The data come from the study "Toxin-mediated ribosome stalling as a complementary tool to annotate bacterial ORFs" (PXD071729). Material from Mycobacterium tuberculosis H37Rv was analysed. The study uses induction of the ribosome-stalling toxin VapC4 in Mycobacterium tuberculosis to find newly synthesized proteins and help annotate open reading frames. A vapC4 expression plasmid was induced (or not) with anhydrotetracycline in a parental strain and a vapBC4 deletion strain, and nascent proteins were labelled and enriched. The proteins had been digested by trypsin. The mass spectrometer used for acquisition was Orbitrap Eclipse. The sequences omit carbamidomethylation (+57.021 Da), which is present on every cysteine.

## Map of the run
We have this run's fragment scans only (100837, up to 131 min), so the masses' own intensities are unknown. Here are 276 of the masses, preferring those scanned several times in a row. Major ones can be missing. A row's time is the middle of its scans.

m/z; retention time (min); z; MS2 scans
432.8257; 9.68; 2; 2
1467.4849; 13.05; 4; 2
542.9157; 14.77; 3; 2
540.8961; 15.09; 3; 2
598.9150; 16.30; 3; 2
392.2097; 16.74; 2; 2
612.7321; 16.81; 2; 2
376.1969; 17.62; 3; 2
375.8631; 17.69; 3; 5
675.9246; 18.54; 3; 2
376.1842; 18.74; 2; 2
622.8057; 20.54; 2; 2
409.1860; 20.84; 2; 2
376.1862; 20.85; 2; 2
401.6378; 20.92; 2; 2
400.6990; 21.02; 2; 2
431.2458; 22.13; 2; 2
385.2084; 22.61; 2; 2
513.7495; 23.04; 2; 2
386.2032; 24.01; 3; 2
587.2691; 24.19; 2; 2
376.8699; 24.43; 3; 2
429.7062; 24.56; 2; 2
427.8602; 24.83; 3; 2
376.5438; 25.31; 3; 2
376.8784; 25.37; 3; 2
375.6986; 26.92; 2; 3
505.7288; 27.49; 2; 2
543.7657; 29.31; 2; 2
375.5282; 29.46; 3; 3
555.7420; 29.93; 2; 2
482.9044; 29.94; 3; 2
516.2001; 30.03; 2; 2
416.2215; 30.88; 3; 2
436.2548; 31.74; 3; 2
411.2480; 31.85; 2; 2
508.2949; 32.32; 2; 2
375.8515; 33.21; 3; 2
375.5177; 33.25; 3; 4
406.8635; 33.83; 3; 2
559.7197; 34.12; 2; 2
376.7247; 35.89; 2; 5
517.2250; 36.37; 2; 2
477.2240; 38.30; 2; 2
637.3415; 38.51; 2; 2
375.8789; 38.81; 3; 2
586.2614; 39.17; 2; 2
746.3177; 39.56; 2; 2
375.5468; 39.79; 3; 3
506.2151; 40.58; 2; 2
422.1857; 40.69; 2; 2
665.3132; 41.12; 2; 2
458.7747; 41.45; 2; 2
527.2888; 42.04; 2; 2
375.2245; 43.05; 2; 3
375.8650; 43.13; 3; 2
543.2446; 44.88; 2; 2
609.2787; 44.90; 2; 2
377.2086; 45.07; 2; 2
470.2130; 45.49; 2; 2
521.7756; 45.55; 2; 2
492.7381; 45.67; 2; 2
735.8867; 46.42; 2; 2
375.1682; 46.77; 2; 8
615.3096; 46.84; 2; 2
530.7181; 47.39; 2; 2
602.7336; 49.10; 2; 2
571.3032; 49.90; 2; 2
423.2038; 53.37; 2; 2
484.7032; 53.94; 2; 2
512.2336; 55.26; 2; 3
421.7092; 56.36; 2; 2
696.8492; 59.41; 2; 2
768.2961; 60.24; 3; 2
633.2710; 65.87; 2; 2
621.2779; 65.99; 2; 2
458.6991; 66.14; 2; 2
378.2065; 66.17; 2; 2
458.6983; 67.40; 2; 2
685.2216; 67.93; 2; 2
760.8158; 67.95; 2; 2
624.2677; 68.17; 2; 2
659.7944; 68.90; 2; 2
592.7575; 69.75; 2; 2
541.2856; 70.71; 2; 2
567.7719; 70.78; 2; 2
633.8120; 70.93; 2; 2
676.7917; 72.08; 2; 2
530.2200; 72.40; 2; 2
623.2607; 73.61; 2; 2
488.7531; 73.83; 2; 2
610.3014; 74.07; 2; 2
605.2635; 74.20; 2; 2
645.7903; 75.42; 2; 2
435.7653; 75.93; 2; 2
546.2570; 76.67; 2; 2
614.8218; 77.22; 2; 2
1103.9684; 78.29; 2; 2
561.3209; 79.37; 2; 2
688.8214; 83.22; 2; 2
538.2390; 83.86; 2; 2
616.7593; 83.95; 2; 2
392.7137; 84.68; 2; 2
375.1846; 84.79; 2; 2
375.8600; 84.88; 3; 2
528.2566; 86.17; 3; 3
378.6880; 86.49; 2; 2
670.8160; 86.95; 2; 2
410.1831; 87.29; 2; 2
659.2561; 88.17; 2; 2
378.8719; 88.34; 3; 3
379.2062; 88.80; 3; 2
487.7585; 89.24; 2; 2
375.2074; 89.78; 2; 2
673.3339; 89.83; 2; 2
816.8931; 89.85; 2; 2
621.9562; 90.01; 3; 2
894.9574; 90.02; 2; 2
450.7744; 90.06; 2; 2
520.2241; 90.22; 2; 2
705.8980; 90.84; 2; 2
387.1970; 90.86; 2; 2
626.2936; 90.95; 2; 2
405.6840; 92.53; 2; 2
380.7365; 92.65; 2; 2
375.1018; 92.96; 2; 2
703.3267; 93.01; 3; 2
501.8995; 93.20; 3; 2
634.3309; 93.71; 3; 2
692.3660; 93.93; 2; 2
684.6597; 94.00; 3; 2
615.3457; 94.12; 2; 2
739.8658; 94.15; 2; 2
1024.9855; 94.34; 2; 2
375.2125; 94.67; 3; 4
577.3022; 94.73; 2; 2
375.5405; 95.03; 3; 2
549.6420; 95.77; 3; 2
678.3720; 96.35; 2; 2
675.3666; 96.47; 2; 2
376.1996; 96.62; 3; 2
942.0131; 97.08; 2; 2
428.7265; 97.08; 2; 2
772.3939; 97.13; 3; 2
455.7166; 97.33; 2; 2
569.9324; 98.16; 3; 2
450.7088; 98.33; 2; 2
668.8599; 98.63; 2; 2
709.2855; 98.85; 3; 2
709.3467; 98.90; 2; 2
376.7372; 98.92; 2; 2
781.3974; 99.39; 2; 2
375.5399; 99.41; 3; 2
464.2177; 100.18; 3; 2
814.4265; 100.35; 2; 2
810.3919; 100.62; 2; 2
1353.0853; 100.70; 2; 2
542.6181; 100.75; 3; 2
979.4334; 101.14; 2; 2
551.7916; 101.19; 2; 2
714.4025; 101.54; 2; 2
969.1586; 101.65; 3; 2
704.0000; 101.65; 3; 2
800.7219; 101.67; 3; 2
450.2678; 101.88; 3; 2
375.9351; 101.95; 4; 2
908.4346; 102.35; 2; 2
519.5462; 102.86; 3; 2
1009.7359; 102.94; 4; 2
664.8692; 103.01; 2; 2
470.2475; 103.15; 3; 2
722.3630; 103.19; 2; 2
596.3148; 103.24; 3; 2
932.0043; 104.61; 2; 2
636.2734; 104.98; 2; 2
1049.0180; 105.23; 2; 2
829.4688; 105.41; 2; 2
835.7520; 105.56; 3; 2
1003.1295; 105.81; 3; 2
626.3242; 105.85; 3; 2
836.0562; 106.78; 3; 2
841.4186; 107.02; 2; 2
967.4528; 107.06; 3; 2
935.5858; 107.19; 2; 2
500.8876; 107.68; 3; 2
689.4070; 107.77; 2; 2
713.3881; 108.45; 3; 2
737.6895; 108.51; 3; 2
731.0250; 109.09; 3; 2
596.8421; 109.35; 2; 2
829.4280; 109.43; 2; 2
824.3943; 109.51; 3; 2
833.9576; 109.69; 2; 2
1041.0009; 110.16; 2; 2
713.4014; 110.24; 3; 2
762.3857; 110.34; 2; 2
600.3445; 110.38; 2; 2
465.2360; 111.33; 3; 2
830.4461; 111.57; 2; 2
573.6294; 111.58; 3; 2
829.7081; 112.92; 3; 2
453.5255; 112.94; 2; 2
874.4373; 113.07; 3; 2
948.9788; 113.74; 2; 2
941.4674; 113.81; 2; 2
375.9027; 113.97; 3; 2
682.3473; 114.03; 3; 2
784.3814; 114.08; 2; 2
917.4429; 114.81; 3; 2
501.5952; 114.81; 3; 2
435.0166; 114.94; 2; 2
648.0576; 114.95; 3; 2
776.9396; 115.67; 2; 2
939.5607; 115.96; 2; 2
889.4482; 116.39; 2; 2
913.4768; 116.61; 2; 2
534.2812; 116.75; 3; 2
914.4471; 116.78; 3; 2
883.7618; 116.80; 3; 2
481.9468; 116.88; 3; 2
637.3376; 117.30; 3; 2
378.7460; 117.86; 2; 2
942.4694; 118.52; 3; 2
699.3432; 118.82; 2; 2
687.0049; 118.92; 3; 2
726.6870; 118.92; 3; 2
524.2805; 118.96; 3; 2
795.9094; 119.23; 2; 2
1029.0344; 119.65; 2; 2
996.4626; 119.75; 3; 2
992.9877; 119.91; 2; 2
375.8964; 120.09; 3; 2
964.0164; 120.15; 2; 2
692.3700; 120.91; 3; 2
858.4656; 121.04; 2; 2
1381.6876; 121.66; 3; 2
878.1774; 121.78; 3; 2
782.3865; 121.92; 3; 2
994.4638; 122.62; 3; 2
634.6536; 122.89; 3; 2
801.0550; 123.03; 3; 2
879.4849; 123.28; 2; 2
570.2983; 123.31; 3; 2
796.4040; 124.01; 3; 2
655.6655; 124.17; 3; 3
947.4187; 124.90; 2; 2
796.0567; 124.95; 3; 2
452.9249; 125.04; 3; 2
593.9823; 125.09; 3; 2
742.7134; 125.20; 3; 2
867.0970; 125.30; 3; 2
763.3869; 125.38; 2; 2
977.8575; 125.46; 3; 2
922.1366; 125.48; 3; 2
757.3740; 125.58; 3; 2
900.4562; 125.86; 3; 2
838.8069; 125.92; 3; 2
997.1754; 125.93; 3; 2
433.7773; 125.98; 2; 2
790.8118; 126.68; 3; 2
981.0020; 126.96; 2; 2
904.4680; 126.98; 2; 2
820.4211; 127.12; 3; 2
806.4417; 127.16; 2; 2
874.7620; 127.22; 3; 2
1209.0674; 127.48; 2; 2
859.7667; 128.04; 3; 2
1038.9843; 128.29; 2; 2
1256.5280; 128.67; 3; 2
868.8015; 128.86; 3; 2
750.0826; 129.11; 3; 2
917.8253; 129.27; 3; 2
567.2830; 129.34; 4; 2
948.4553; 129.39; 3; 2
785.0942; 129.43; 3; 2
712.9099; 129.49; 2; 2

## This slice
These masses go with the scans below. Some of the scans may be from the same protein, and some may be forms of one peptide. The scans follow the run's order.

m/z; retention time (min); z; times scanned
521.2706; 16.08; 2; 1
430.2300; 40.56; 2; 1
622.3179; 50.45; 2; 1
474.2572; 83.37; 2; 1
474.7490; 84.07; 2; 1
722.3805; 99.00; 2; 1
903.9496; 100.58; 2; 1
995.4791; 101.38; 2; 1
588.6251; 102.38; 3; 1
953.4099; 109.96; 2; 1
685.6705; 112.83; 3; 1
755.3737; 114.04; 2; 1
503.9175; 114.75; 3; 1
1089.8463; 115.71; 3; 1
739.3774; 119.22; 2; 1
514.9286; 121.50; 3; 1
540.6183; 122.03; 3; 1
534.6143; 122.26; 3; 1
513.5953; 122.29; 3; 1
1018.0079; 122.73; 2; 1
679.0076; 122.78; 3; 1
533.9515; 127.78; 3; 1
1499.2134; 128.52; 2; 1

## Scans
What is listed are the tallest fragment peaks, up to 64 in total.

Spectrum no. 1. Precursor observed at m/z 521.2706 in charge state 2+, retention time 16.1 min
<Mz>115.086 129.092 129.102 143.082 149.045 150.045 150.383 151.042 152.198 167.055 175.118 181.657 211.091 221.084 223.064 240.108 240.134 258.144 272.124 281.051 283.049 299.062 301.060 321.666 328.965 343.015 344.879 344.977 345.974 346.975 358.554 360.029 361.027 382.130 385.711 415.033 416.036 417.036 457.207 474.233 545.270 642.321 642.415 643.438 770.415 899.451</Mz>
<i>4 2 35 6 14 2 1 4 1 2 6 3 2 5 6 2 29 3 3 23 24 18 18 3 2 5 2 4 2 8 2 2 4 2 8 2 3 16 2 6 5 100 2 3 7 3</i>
Peptide: AAEKPAPSDR
How sure: near certain
From: Malate synthase G (glcB, P9WK17)
Peak labels: 115.086 = a2, 143.082 = b2, 175.118 = y1, 240.134 = b5-H2O 2+, 258.144 = int(EK), 272.124 = b3, 321.666 = y6 2+, 385.711 = y7 2+, 457.207 = y4-NH3, 474.233 = y4, 545.270 = y5, 642.321 = y6, 770.415 = y7, 899.451 = y8

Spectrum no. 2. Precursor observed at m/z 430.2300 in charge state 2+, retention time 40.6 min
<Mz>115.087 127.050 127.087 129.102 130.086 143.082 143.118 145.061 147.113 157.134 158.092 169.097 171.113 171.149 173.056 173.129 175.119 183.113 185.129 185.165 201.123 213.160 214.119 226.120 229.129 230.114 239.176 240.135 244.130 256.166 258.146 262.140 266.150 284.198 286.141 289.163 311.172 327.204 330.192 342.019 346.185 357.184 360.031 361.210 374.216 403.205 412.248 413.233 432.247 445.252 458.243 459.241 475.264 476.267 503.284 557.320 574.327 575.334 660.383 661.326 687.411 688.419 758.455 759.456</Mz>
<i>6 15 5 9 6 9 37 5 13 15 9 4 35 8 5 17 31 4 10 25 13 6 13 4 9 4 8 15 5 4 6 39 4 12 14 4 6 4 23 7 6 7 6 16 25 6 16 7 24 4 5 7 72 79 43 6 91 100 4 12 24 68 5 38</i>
Peptide: GDLAAAVDK
How sure: near certain
From: Malate synthase G (glcB, P9WK17)
Peak labels: 129.102 = y1-H2O, 130.086 = y1-NH3, 145.061 = a2, 147.113 = y1, 173.056 = b2, 214.119 = int(AAA), 244.130 = y2-H2O, 256.166 = int(LAA), 258.146 = a3, 262.140 = y2, 286.141 = b3, 327.204 = int(LAAA), 361.210 = y3, 432.247 = y4, 503.284 = y5, 574.327 = y6, 687.411 = y7
Another precursor seems to contribute: VAIVTGAAR (2+, m/z 429.26): 171.113 = b2, 175.119 = y1, 284.198 = b3, 374.216 = y4, 475.264 = y5, 758.455 = y8

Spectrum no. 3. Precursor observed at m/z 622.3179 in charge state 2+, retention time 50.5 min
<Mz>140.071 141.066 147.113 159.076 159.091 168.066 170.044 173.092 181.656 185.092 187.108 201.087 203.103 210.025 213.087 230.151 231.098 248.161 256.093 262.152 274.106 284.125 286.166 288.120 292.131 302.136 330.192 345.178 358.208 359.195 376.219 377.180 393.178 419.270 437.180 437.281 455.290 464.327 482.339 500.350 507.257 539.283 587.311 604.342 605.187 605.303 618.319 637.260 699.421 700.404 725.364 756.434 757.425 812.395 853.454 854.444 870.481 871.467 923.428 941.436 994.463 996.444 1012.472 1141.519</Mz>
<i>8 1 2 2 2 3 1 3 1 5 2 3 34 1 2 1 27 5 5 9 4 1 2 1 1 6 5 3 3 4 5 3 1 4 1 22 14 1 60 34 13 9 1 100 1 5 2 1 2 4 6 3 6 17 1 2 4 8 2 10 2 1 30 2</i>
Peptide: ASDVNGPLIN[Deamidated]SR
How sure: very likely
From: Malate synthase G (glcB, P9WK17)
Peak labels: 141.066 = b2-H2O, 159.076 = b2, 256.093 = b3-H2O, 262.152 = y2, 274.106 = b3, 377.180 = y3, 700.404 = y6, 757.425 = y7, 853.454 = y8-H2O, 854.444 = y8-NH3, 871.467 = y8

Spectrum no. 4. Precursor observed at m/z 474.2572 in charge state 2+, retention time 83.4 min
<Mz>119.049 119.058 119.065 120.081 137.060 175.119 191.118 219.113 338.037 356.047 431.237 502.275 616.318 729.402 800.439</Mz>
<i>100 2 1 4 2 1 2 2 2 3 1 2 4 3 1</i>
Peptide: FALNAANAR
How sure: near certain
From: Malate synthase G (glcB, P9WK17)
Peak labels: 120.081 = immonium F, 175.119 = y1, 191.118 = a2, 219.113 = b2, 431.237 = y4, 502.275 = y5, 616.318 = y6, 729.402 = y7, 800.439 = y8

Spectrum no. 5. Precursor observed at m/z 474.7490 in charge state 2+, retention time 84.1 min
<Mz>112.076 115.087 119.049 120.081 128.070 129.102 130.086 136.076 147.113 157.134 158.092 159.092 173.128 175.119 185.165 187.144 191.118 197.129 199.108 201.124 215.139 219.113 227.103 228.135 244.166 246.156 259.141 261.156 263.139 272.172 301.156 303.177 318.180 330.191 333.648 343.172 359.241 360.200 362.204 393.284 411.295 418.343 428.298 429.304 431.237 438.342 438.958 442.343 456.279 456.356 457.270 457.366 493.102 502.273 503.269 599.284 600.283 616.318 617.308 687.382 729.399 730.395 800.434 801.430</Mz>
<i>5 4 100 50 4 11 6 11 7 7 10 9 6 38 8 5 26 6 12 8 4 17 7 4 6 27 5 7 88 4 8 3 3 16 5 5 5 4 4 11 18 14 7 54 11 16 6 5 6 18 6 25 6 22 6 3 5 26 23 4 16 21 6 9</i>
Against scan 4, this peptide measures about 0.98 Da heavier. Recurring here: that scan's b2, y1, y4 and y5. Moved by the same mass: that scan's y6 to 617.308, y7 to 730.395, y8 to 801.430.
Peptide: FALN[Deamidated]AANAR
How sure: very likely
From: Malate synthase G (glcB, P9WK17)
Peak labels: 120.081 = immonium F, 158.092 = y1-NH3, 175.119 = y1, 191.118 = a2, 219.113 = b2, 246.156 = y2, 343.172 = y3-NH3, 360.200 = y3, 431.237 = y4, 502.273 = y5, 600.283 = y6-NH3, 617.308 = y6, 730.395 = y7, 801.430 = y8

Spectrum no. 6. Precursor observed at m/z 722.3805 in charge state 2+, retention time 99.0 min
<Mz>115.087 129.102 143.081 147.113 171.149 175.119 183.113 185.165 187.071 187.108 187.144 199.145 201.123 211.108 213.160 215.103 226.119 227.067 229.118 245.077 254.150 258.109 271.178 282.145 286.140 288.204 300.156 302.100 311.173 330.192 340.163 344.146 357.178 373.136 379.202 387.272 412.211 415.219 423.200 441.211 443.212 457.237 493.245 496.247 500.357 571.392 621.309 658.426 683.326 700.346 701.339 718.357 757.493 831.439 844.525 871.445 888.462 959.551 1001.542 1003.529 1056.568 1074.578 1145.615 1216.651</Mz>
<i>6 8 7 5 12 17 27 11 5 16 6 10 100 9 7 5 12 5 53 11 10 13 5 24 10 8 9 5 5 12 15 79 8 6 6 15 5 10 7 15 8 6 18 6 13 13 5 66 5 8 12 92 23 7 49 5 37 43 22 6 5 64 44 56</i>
Peptide: VEDVLGLPQNTMK
How sure: near certain
From: Malate synthase G (glcB, P9WK17)
Peak labels: 129.102 = y1-H2O, 147.113 = y1, 201.123 = a2, 211.108 = b2-H2O, 229.118 = b2, 340.163 = int(PQN), 344.146 = b3, 379.202 = y3, 415.219 = a4, 441.211 = int(PQNT), 443.212 = b4, 493.245 = y4, 621.309 = y5, 700.346 = y6-H2O, 718.357 = y6, 831.439 = y7, 888.462 = y8, 1001.542 = y9
Another precursor seems to contribute: EVAADDSVSAIVLR (2+, m/z 722.88): 175.119 = y1, 288.204 = y2, 300.156 = b3, 387.272 = y3, 500.357 = y4, 571.392 = y5, 658.426 = y6, 757.493 = y7, 844.525 = y8, 959.551 = y9, 1074.578 = y10, 1145.615 = y11, 1216.651 = y12

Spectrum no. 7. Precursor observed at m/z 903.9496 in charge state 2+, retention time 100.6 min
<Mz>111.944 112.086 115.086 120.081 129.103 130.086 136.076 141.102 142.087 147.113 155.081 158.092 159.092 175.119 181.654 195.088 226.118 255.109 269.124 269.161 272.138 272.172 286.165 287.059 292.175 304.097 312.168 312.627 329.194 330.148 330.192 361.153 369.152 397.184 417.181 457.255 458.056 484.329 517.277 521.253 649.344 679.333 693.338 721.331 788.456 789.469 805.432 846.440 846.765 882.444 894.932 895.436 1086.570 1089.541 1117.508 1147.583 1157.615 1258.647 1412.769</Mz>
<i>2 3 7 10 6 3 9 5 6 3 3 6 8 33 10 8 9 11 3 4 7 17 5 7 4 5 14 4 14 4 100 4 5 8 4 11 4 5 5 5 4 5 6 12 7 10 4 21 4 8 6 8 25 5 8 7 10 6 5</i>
Peptide: DRNYTAPGGGQFTLPGR
How sure: near certain
From: Malate synthase G (glcB, P9WK17)
Peak labels: 112.086 = immonium R-NH3, 120.081 = immonium F, 136.076 = immonium Y, 158.092 = y1-NH3, 175.119 = y1, 226.118 = int(APG), 255.109 = b2-NH3, 269.124 = int(PGGG), 272.138 = b2, 312.168 = y3-NH3, 329.194 = y3, 369.152 = b3-NH3, 397.184 = int(PGGGQ), 693.338 = a6, 721.331 = b6, 846.440 = y16 2+, 894.932 = prec-H2O 2+, 895.436 = prec-NH3 2+, 1086.570 = y11, 1117.508 = b11, 1157.615 = y12, 1258.647 = y13

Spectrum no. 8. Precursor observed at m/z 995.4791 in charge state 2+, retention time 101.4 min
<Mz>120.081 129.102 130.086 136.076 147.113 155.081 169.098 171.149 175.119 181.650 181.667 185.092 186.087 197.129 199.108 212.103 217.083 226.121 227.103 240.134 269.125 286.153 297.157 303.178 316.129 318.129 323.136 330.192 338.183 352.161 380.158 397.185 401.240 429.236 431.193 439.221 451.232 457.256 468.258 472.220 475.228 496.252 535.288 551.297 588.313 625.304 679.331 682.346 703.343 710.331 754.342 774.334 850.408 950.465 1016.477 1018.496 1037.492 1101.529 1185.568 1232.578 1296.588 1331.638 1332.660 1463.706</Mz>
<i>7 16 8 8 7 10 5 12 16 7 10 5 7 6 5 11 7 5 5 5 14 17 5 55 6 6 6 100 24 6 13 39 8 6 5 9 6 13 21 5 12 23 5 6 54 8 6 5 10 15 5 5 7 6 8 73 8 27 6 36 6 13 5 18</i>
Peptide: VVPGGGQVM[Oxidation]MPAFDIGDAGR
How sure: likely
Other possibilities: VVPGGGQVMM[Oxidation]PAFDIGDAGR - long shot
The site of the modification is ambiguous.
From: Putative glyoxylase CFP32 (cfp32, P9WIR3)
Peak labels for the first candidate: 120.081 = immonium F, 171.149 = a2, 175.119 = y1, 212.103 = int(PGG), 269.125 = int(PGGG), 286.153 = y3-NH3, 303.178 = y3, 397.185 = int(PGGGQ), 431.193 = int(PAFD), 475.228 = y5, 496.252 = int(PGGGQV), 588.313 = y6, 703.343 = y7, 850.408 = y8, 1018.496 = y10, 1232.578 = y12-CH4SO, 1296.588 = y12, 1331.638 = y13-CH4SO
Another precursor seems to contribute: TDLVVPVTESPELSADYR (2+, m/z 996.01): 217.083 = b2, 338.183 = y2, 429.236 = b4, 950.465 = y8, 1037.492 = y9, 1463.706 = y13

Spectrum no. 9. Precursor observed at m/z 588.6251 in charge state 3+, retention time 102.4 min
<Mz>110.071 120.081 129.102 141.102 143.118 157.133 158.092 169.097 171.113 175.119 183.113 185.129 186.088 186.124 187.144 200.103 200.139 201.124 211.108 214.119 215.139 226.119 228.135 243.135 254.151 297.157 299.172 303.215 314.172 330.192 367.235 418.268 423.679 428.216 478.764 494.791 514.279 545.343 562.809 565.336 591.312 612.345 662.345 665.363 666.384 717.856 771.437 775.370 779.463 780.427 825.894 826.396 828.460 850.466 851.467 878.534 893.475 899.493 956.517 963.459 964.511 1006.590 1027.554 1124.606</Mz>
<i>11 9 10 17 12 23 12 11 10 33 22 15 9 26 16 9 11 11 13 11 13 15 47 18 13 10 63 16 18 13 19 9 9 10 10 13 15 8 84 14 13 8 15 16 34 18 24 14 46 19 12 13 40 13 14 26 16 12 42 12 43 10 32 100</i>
Peptide: LTDERVEQMASESLR
How sure: very likely
From: Uncharacterized protein (Rv0123, O07173)
Peak labels: 158.092 = y1-NH3, 175.119 = y1, 187.144 = a2, 215.139 = b2, 591.312 = y5, 662.345 = y6, 717.856 = y12 2+, 775.370 = y13 2+, 825.894 = y14 2+, 826.396 = b7-NH3
Another precursor seems to contribute: INAIEVPAGAGPELEKR (3+, m/z 588.66): 228.135 = b2, 299.172 = b3, 303.215 = y2, 545.343 = y4, 771.437 = y6, 828.460 = y7, 899.493 = y8, 956.517 = y9, 1027.554 = y10, 1124.606 = y11

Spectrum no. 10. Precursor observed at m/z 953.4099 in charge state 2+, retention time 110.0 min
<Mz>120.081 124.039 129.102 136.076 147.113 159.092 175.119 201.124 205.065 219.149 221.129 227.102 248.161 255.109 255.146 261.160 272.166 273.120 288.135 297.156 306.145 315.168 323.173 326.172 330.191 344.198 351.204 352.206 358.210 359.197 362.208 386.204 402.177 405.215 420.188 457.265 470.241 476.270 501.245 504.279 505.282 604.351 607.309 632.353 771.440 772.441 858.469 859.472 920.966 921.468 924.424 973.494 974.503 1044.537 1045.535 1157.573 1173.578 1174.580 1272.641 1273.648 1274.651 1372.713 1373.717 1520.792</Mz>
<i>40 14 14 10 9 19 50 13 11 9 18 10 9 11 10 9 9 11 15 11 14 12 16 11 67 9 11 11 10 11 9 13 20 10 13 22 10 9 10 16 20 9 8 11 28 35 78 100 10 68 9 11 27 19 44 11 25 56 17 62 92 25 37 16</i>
Peptide: GM[Oxidation]WTM[Oxidation]TELMADMVETK
How sure: likely
Other possibilities: GMWTM[Oxidation]TELM[Oxidation]ADMVETK - long shot
The site of the modification is ambiguous.
From: Malate synthase G (glcB, P9WK17)
Peak labels for the first candidate: 129.102 = y1-H2O, 147.113 = y1, 159.092 = immonium W, 205.065 = b2, 248.161 = y2, 359.197 = y3-H2O, 476.270 = y4, 607.309 = y5, 924.424 = y8

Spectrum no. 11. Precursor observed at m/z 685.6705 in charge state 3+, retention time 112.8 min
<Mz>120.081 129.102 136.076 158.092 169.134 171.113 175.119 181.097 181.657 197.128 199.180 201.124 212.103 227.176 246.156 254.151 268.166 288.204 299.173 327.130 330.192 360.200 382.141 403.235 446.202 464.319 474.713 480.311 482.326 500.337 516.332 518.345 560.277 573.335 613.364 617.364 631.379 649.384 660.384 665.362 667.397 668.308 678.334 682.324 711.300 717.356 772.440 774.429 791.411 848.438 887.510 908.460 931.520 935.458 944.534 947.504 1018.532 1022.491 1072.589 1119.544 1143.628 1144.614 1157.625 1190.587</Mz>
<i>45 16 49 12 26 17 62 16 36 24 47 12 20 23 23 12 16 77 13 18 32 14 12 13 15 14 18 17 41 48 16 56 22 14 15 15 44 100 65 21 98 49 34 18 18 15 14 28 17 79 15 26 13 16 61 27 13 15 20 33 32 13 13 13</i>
Peptide: M[Oxidation]SFITDPTGAAVGLW[Trp->Kynurenin]QANR
How sure: very likely
From: Putative glyoxylase CFP32 (cfp32, P9WIR3)
Peak labels: 120.081 = immonium F, 158.092 = y1-NH3, 175.119 = y1, 360.200 = y3, 382.141 = b3, 678.334 = y5, 711.300 = b6, 791.411 = y6, 848.438 = y7, 947.504 = y8, 1018.532 = y9

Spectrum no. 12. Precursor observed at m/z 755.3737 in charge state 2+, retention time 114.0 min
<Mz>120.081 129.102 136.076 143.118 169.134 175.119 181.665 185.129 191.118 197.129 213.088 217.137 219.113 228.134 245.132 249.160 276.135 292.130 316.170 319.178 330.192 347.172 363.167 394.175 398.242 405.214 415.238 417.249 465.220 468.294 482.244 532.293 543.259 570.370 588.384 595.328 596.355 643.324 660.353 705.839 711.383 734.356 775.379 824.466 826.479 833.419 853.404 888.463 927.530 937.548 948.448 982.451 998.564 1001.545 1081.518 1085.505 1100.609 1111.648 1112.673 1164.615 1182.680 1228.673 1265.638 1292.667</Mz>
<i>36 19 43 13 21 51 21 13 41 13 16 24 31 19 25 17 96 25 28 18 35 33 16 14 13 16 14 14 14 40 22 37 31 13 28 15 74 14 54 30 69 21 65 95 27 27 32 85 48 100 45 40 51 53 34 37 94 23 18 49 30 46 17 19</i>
Peptide: VPDIHDVALMEDR
How sure: very likely
From: Malate synthase G (glcB, P9WK17)
Peak labels: 169.134 = a2, 175.119 = y1, 197.129 = b2, 543.259 = y9 2+, 705.839 = y12 2+, 734.356 = y6, 833.419 = y7, 948.448 = y8, 1085.505 = y9
Another precursor seems to contribute: AFGAYLIDQPLM[Oxidation]R (2+, m/z 755.89): 219.113 = b2, 276.135 = b3, 347.172 = b4, 532.293 = y4, 660.353 = y5, 775.379 = y6, 888.463 = y7, 1001.545 = y8, 1164.615 = y9, 1292.667 = y11

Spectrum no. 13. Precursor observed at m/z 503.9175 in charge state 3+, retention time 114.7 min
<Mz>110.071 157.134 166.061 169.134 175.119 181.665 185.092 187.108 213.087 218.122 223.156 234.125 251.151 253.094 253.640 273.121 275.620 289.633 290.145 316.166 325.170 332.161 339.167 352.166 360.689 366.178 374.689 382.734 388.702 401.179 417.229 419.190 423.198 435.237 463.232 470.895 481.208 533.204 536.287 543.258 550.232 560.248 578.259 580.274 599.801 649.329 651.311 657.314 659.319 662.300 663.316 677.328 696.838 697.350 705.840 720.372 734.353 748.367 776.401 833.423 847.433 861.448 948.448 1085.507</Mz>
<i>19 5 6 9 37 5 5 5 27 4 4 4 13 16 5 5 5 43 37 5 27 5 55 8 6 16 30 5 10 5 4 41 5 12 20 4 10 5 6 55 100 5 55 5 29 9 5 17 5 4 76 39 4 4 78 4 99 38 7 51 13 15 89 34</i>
Same neutral mass as scan 12, at another charge. Recurring here: scan 12's y1, y6, y7, y8, y9, y9 2+ and y12 2+.
Peptide: VPDIHDVALMEDR
How sure: near certain
From: Malate synthase G (glcB, P9WK17)
Peak labels: 110.071 = immonium H, 169.134 = a2, 175.119 = y1, 185.092 = int(PD-CO), 213.087 = int(PD), 223.156 = int(IH-CO), 251.151 = int(IH), 253.094 = int(HD), 273.121 = y2-NH3, 275.620 = y4 2+, 290.145 = y2, 332.161 = y5 2+, 339.167 = b6 2+, 352.166 = int(HDV), 366.178 = int(DIH), 388.702 = b7 2+, 401.179 = y3-H2O, 419.190 = y3, 423.198 = int(HDVA), 463.232 = int(PDIH), 470.895 = y12 3+, 481.208 = int(DIHD), 533.204 = y4-NH3, 543.258 = y9 2+, 550.232 = y4, 578.259 = int(PDIHD), 599.801 = y10 2+, 649.329 = a6, 657.314 = y11 2+, 659.319 = b6-H2O, 663.316 = y5, 677.328 = b6, 696.838 = y12-H2O 2+, 705.840 = y12 2+, 734.353 = y6, 776.401 = b7, 833.423 = y7, 847.433 = b8, 948.448 = y8, 1085.507 = y9

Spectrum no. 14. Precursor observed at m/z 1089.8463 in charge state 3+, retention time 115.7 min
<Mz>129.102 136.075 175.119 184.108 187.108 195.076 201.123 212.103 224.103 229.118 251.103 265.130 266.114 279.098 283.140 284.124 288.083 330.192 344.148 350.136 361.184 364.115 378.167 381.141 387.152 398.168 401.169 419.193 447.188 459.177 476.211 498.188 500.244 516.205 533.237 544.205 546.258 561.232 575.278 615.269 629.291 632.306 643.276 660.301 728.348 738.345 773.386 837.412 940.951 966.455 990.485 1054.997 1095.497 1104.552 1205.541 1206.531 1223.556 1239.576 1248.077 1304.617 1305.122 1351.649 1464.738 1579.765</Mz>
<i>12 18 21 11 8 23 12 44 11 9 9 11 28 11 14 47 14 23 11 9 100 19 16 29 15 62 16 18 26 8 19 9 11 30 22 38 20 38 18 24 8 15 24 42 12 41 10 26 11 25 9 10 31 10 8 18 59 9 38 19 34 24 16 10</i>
Peptide: NPADYVIGDDVEVSDVDLKQEEVYVDGER
How sure: near certain
From: Uncharacterized protein (Rv0123, O07173)
Peak labels: 136.075 = immonium Y, 175.119 = y1, 184.108 = a2, 187.108 = int(VS), 195.076 = b2-NH3, 201.123 = int(VE-CO), 212.103 = b2, 229.118 = int(VE), 251.103 = int(DY-CO), 265.130 = b3-H2O, 266.114 = b3-NH3, 279.098 = int(DY), 283.140 = b3, 284.124 = int(PAD), 288.083 = int(GDD), 344.148 = int(DVE), 350.136 = int(ADY), 361.184 = y3, 378.167 = int(DYV), 381.141 = b4-NH3, 387.152 = int(QEE), 398.168 = b4, 401.169 = int(IGDD), 447.188 = int(PADY), 476.211 = y4, 533.237 = a5, 544.205 = b5-NH3, 546.258 = int(PADYV), 561.232 = b5, 575.278 = y5, 632.306 = a6, 643.276 = b6-NH3, 660.301 = b6, 738.345 = y6, 773.386 = b7, 837.412 = y7, 940.951 = y16 2+, 966.455 = y8, 990.485 = y17 2+, 1054.997 = y18 2+, 1095.497 = y9, 1205.541 = y10-H2O, 1206.531 = y10-NH3, 1223.556 = y10, 1248.077 = y22 2+, 1304.617 = y23 2+, 1305.122 = y23 2+ 13C, 1351.649 = y11, 1464.738 = y12, 1579.765 = y13

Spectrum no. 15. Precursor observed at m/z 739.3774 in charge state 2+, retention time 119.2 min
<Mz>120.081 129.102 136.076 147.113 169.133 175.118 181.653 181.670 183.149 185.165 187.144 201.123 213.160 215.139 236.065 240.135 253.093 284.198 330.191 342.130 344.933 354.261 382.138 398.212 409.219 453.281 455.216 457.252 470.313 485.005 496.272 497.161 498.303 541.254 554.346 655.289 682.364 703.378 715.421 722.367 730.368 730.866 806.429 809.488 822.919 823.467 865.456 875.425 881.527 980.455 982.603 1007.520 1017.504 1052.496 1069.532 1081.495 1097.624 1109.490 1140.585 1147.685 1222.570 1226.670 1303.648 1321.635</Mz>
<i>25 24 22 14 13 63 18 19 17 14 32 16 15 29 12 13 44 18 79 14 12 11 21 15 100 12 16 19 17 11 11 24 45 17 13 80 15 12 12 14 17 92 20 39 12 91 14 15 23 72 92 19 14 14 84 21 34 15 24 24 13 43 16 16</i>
Peptide: RVIEPIDMDAYR
How sure: near certain
From: Malate synthase G (glcB, P9WK17)
Peak labels: 136.076 = immonium Y, 175.118 = y1, 185.165 = int(VI-CO), 213.160 = int(VI), 409.219 = y3, 455.216 = int(EPID), 498.303 = b4, 655.289 = y5, 730.368 = prec-H2O 2+, 730.866 = prec-NH3 2+, 806.429 = b7-NH3, 823.467 = b7, 980.455 = y8, 1052.496 = b9-NH3, 1069.532 = b9, 1109.490 = y9, 1140.585 = b10, 1222.570 = y10, 1303.648 = b11, 1321.635 = y11

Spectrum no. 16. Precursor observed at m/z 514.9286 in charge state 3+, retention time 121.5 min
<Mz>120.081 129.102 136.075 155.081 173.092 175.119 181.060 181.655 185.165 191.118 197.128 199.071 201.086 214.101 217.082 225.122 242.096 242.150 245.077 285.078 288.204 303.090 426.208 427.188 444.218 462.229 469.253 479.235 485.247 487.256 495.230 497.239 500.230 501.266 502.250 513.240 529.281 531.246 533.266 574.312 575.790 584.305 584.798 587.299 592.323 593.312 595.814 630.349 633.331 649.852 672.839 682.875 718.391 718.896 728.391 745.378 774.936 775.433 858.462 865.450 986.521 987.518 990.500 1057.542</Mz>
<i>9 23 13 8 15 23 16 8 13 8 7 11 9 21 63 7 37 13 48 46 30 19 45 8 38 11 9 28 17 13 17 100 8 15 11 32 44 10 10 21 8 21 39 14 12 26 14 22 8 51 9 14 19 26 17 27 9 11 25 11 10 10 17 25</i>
Peptide: DELQAQIDKW[Trp->Kynurenin]HR
How sure: very likely
From: Malate synthase G (glcB, P9WK17)
Peak labels: 175.119 = y1, 217.082 = a2, 245.077 = b2, 485.247 = y7-NH3 2+, 502.250 = y3, 529.281 = y8 2+, 584.305 = y9-H2O 2+, 584.798 = y9-NH3 2+, 593.312 = y9 2+, 630.349 = y4, 649.852 = y10 2+, 745.378 = y5, 858.462 = y6, 986.521 = y7, 987.518 = y7 13C, 1057.542 = y8

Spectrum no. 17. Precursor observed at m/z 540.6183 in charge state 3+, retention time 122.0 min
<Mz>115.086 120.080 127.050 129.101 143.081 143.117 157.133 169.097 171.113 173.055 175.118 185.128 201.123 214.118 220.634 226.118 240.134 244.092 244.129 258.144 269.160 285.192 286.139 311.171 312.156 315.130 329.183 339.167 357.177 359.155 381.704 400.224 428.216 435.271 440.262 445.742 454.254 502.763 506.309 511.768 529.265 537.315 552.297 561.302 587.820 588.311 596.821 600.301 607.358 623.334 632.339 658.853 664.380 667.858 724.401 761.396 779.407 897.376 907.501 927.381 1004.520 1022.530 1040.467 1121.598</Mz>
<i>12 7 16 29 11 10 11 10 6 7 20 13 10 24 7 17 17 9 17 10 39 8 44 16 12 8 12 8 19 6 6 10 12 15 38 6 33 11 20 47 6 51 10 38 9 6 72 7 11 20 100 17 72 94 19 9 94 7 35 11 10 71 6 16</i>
Against scan 2, this peptide measures about 760.39 Da heavier. Shared peaks include scan 2's b2 and b3. Shifted by that mass: that scan's y1 to 907.501 (y8 here), y2 to 1022.530 (y9 here), y3 to 1121.598 (y10 here).
Peptide: GDLAAAVDKDGTAFLR
How sure: near certain
From: Malate synthase G (glcB, P9WK17)
Peak labels: 115.086 = int(AA-CO), 120.080 = immonium F, 143.081 = int(AA), 143.117 = int(AV-CO), 157.133 = int(LA-CO), 171.113 = int(AV), 173.055 = b2, 175.118 = y1, 185.128 = int(LA), 214.118 = int(AAA), 244.129 = int(DK), 258.144 = a3, 286.139 = b3, 329.183 = a4, 339.167 = b4-H2O, 357.177 = b4, 359.155 = int(DKD), 428.216 = b5, 435.271 = y3, 445.742 = y8-NH3 2+, 454.254 = y8 2+, 502.763 = y9-H2O 2+, 506.309 = y4, 511.768 = y9 2+, 552.297 = y10-H2O 2+, 561.302 = y10 2+, 587.820 = y11-H2O 2+, 588.311 = y11-NH3 2+, 596.821 = y11 2+, 607.358 = y5, 623.334 = y12-H2O 2+, 632.339 = y12 2+, 658.853 = y13-H2O 2+, 664.380 = y6, 667.858 = y13 2+, 724.401 = y14 2+, 761.396 = y7-H2O, 779.407 = y7, 907.501 = y8, 1004.520 = y9-H2O, 1022.530 = y9, 1121.598 = y10

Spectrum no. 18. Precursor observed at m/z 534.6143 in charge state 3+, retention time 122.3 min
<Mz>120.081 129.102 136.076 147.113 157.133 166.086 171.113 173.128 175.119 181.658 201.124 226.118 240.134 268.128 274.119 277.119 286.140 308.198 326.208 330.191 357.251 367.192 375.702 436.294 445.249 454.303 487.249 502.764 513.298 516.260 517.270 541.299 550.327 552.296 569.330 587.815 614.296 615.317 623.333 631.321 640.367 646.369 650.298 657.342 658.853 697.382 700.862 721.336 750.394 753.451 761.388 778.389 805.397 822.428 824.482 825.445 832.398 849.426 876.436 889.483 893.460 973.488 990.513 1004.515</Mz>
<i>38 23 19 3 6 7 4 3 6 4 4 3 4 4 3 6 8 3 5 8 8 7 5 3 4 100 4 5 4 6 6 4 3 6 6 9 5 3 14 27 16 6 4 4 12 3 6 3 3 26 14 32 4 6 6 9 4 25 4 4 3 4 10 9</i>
Compared with scan 17, the neutral mass is about 18.01 Da lighter. The peaks in common include scan 17's b3 and y1. Moved by the same mass, divided by the ion's charge: that scan's y6 to 646.369, y7 to 761.388, y8 to 889.483, y8 2+ to 445.249, y9 to 1004.515.
Peptide: GDLAAAVDKDGT[Dehydrated]AFLR
How sure: likely
From: Malate synthase G (glcB, P9WK17), if the peptide is right
Peak labels: 120.081 = immonium F, 175.119 = y1, 268.128 = b3-H2O, 286.140 = b3, 445.249 = y8 2+, 502.764 = y9 2+, 552.296 = y10 2+, 587.815 = y11 2+, 623.333 = y12 2+, 646.369 = y6, 658.853 = y13 2+, 761.388 = y7, 889.483 = y8, 1004.515 = y9

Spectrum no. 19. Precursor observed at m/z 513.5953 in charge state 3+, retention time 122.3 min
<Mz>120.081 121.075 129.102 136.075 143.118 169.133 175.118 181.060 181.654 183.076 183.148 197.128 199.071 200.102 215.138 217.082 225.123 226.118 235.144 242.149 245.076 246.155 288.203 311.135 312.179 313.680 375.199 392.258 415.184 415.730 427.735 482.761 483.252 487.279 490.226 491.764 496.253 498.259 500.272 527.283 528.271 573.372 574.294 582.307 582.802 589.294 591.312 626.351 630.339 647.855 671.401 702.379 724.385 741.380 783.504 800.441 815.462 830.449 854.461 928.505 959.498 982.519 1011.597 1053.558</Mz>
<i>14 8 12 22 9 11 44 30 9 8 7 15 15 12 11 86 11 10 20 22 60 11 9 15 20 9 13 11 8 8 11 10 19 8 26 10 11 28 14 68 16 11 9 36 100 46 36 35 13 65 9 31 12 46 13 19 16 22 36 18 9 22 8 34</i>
Compared with scan 16, this peptide measures about 4.00 Da lighter. Recurring here: scan 16's b2 and y1. Moved by the same mass: scan 16's y3 to 498.259, y4 to 626.351, y5 to 741.380, y6 to 854.461, y7 to 982.519.
Peptide: DELQAQIDKWHR
How sure: near certain
From: Malate synthase G (glcB, P9WK17)
Peak labels: 175.118 = y1, 200.102 = int(QA), 217.082 = a2, 242.149 = int(LQ), 245.076 = b2, 312.179 = y2, 313.680 = y4 2+, 427.735 = y6 2+, 482.761 = y7-H2O 2+, 483.252 = y7-NH3 2+, 491.764 = y7 2+, 498.259 = y3, 527.283 = y8 2+, 582.307 = y9-H2O 2+, 582.802 = y9-NH3 2+, 591.312 = y9 2+, 626.351 = y4, 647.855 = y10 2+, 741.380 = y5, 854.461 = y6, 982.519 = y7, 1053.558 = y8

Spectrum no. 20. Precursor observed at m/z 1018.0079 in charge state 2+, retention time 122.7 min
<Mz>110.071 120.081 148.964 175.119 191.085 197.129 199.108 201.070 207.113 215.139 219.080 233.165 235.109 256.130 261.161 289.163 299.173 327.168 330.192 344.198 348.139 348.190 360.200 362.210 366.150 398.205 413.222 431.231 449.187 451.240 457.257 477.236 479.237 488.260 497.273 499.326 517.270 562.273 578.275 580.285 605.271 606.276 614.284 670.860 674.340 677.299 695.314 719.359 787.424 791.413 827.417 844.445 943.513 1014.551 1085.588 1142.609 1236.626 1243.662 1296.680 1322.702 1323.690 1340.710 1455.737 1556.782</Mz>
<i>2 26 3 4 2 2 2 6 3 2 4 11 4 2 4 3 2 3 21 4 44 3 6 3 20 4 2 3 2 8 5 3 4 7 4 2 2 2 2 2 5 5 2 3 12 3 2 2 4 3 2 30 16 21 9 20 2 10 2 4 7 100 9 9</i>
Peptide: MSFITDPTGAAVGLWQANR
How sure: near certain
From: Putative glyoxylase CFP32 (cfp32, P9WIR3)
Peak labels: 120.081 = immonium F, 175.119 = y1, 191.085 = a2, 197.129 = int(IT-H2O), 199.108 = int(PT), 201.070 = b2-H2O, 207.113 = int(SF-CO), 215.139 = int(IT), 219.080 = b2, 233.165 = int(FI-CO), 235.109 = int(SF), 256.130 = int(PTG), 261.161 = int(FI), 289.163 = y2, 299.173 = int(GAAV), 327.168 = int(PTGA), 344.198 = int(FIT-H2O), 348.139 = b3-H2O, 348.190 = int(SFI), 360.200 = y3, 362.210 = int(FIT), 366.150 = b3, 398.205 = int(PTGAA), 451.240 = a4, 477.236 = int(FITD), 479.237 = b4, 488.260 = y4, 497.273 = int(PTGAAV), 562.273 = b5-H2O, 580.285 = b5, 670.860 = y13 2+, 674.340 = y5, 677.299 = b6-H2O, 695.314 = b6, 787.424 = y6, 827.417 = y7-NH3, 844.445 = y7, 943.513 = y8, 1014.551 = y9, 1085.588 = y10, 1142.609 = y11, 1243.662 = y12, 1322.702 = y13-H2O, 1323.690 = y13-NH3, 1340.710 = y13, 1455.737 = y14, 1556.782 = y15

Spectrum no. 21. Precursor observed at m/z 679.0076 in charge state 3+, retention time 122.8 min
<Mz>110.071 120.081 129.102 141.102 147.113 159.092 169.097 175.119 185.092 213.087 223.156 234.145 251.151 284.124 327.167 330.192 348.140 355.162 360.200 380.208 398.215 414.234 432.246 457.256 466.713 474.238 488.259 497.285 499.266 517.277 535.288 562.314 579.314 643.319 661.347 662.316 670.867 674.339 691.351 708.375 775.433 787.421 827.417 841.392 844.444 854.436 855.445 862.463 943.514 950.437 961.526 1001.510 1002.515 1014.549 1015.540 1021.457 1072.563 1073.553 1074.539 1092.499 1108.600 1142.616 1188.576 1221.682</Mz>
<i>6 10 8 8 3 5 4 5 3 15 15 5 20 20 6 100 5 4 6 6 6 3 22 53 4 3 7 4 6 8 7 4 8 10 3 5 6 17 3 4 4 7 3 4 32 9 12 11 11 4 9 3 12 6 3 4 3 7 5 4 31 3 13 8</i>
The same neutral mass as scan 20, at another charge and at about the same time. Shared peaks include that scan's y4, y5, y6, y7, y8, y9, y11 and y13 2+.
Peptide: MSFITDPTGAAVGLWQANR
How sure: near certain
From: Putative glyoxylase CFP32 (cfp32, P9WIR3)
Peak labels: 120.081 = immonium F, 159.092 = immonium W, 175.119 = y1, 327.167 = int(PTGA), 348.140 = b3-H2O, 360.200 = y3, 488.259 = y4, 499.266 = y9-NH3 2+, 670.867 = y13 2+, 674.339 = y5, 787.421 = y6, 827.417 = y7-NH3, 844.444 = y7, 943.514 = y8, 950.437 = b9, 1014.549 = y9, 1021.457 = b10, 1092.499 = b11, 1142.616 = y11
Another precursor seems to contribute: HLFVSGGVASSLGK (2+, m/z 679.88): 147.113 = y1, 251.151 = b2, 497.285 = b4, 775.433 = y9, 862.463 = y10, 1108.600 = y12, 1221.682 = y13

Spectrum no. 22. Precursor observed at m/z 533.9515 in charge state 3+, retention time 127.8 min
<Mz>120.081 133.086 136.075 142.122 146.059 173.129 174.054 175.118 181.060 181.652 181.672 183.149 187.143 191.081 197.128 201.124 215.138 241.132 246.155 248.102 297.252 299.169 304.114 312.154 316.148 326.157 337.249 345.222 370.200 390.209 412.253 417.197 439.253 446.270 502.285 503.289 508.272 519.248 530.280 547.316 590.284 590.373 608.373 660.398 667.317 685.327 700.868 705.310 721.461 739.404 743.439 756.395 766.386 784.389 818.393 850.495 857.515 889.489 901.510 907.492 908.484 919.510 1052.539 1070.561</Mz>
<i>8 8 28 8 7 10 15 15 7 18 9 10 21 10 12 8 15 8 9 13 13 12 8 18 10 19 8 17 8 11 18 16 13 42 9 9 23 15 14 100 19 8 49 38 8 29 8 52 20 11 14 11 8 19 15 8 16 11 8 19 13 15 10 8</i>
Peptide: LTSDLYGW[Trp->Kynurenin]LTTVAR
How sure: very likely
From: Conserved protein (Rv3369, O50398)
Peak labels: 136.075 = immonium Y, 175.118 = y1, 187.143 = a2, 197.128 = b2-H2O, 215.138 = b2, 246.155 = y2, 304.114 = int(TSD), 316.148 = int(SDL), 345.222 = y3, 417.197 = b4, 446.270 = y4, 502.285 = a5, 530.280 = b5, 547.316 = y5, 660.398 = y6, 889.489 = y8-H2O, 907.492 = y8, 1052.539 = y9-H2O, 1070.561 = y9

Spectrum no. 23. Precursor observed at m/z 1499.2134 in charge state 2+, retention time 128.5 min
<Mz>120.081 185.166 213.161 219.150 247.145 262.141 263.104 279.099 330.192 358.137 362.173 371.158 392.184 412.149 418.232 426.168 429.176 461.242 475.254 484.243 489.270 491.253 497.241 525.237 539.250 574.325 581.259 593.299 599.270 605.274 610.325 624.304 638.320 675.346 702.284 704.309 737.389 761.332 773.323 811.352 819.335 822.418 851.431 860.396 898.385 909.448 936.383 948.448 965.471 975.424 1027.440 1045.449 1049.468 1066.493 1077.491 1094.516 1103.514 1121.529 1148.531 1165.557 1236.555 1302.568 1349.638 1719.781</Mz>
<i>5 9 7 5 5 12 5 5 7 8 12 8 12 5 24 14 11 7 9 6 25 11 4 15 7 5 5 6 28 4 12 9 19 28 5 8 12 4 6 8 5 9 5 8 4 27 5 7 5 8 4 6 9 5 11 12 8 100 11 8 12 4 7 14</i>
Peptide: VLYDFVNNEALPGTDIDPDSFWAGVDK
How sure: near certain
From: Malate synthase G (glcB, P9WK17)
Peak labels: 120.081 = immonium F, 185.166 = a2, 213.161 = b2, 219.150 = int(FV-CO), 247.145 = int(FV), 262.141 = y2, 263.104 = int(DF), 279.099 = int(YD), 358.137 = int(NNE), 362.173 = int(DFV), 371.158 = int(PGTD), 392.184 = int(LYD), 418.232 = y4, 426.168 = int(YDF), 429.176 = int(NNEA), 484.243 = int(PGTDI), 489.270 = y5, 491.253 = b4, 525.237 = int(YDFV), 539.250 = int(LYDF), 599.270 = int(PGTDID), 610.325 = a5, 638.320 = b5, 675.346 = y6, 704.309 = int(PDSFWA), 737.389 = b6, 822.418 = y7, 851.431 = b7, 860.396 = y16 2+, 909.448 = y8, 948.448 = b8-NH3, 965.471 = b8, 1077.491 = b9-NH3, 1094.516 = b9, 1103.514 = y10-H2O, 1121.529 = y10, 1148.531 = b10-NH3, 1165.557 = b10, 1236.555 = y11, 1349.638 = y12, 1719.781 = y16

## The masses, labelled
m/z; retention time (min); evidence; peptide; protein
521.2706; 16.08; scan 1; AAEKPAPSDR; glcB
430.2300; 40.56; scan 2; GDLAAAVDK; glcB
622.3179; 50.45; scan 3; ASDVNGPLIN[Deamidated]SR; glcB
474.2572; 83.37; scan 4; FALNAANAR; glcB
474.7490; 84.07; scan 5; FALN[Deamidated]AANAR; glcB
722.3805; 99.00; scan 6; VEDVLGLPQNTMK; glcB
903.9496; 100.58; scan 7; DRNYTAPGGGQFTLPGR; glcB
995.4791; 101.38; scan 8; VVPGGGQVM[Oxidation]MPAFDIGDAGR (site uncertain); cfp32
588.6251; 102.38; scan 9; LTDERVEQMASESLR; Uncharacterized protein (O07173)
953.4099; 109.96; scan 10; GM[Oxidation]WTM[Oxidation]TELMADMVETK (site uncertain); glcB
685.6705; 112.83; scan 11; M[Oxidation]SFITDPTGAAVGLW[Trp->Kynurenin]QANR; cfp32
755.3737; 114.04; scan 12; VPDIHDVALMEDR; glcB
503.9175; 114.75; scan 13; VPDIHDVALMEDR; glcB
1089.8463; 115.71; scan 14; NPADYVIGDDVEVSDVDLKQEEVYVDGER; Uncharacterized protein (O07173)
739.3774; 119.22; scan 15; RVIEPIDMDAYR; glcB
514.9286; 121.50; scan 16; DELQAQIDKW[Trp->Kynurenin]HR; glcB
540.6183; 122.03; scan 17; GDLAAAVDKDGTAFLR; glcB
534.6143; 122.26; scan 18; GDLAAAVDKDGT[Dehydrated]AFLR (uncertain); glcB, if the peptide is right
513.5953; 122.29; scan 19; DELQAQIDKWHR; glcB
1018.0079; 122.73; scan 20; MSFITDPTGAAVGLWQANR; cfp32
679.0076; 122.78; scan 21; MSFITDPTGAAVGLWQANR; cfp32
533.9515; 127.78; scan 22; LTSDLYGW[Trp->Kynurenin]LTTVAR; Conserved protein (O50398)
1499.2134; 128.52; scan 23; VLYDFVNNEALPGTDIDPDSFWAGVDK; glcB

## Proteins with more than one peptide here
- Scans 1, 2, 3, 4, 5, 6, 7, 10, 12, 13, 15, 16, 17, 19 and 23: 12 peptides of Malate synthase G (glcB, P9WK17). These scans cover residues 15-41, 58-69, 71-82, 126-134, 297-312, 317-333, 378-389, 416-428, 514-529, 622-634 and 725-734 of its 741 residues. Scan 18 may belong here too.
- Scans 8, 11, 20 and 21: 2 peptides of Putative glyoxylase CFP32 (cfp32, P9WIR3). These scans cover residues 93-131 of its 261 residues.
- Scans 9 and 14: 2 peptides of Uncharacterized protein (Rv0123, O07173). These scans cover residues 7-50 of its 122 residues.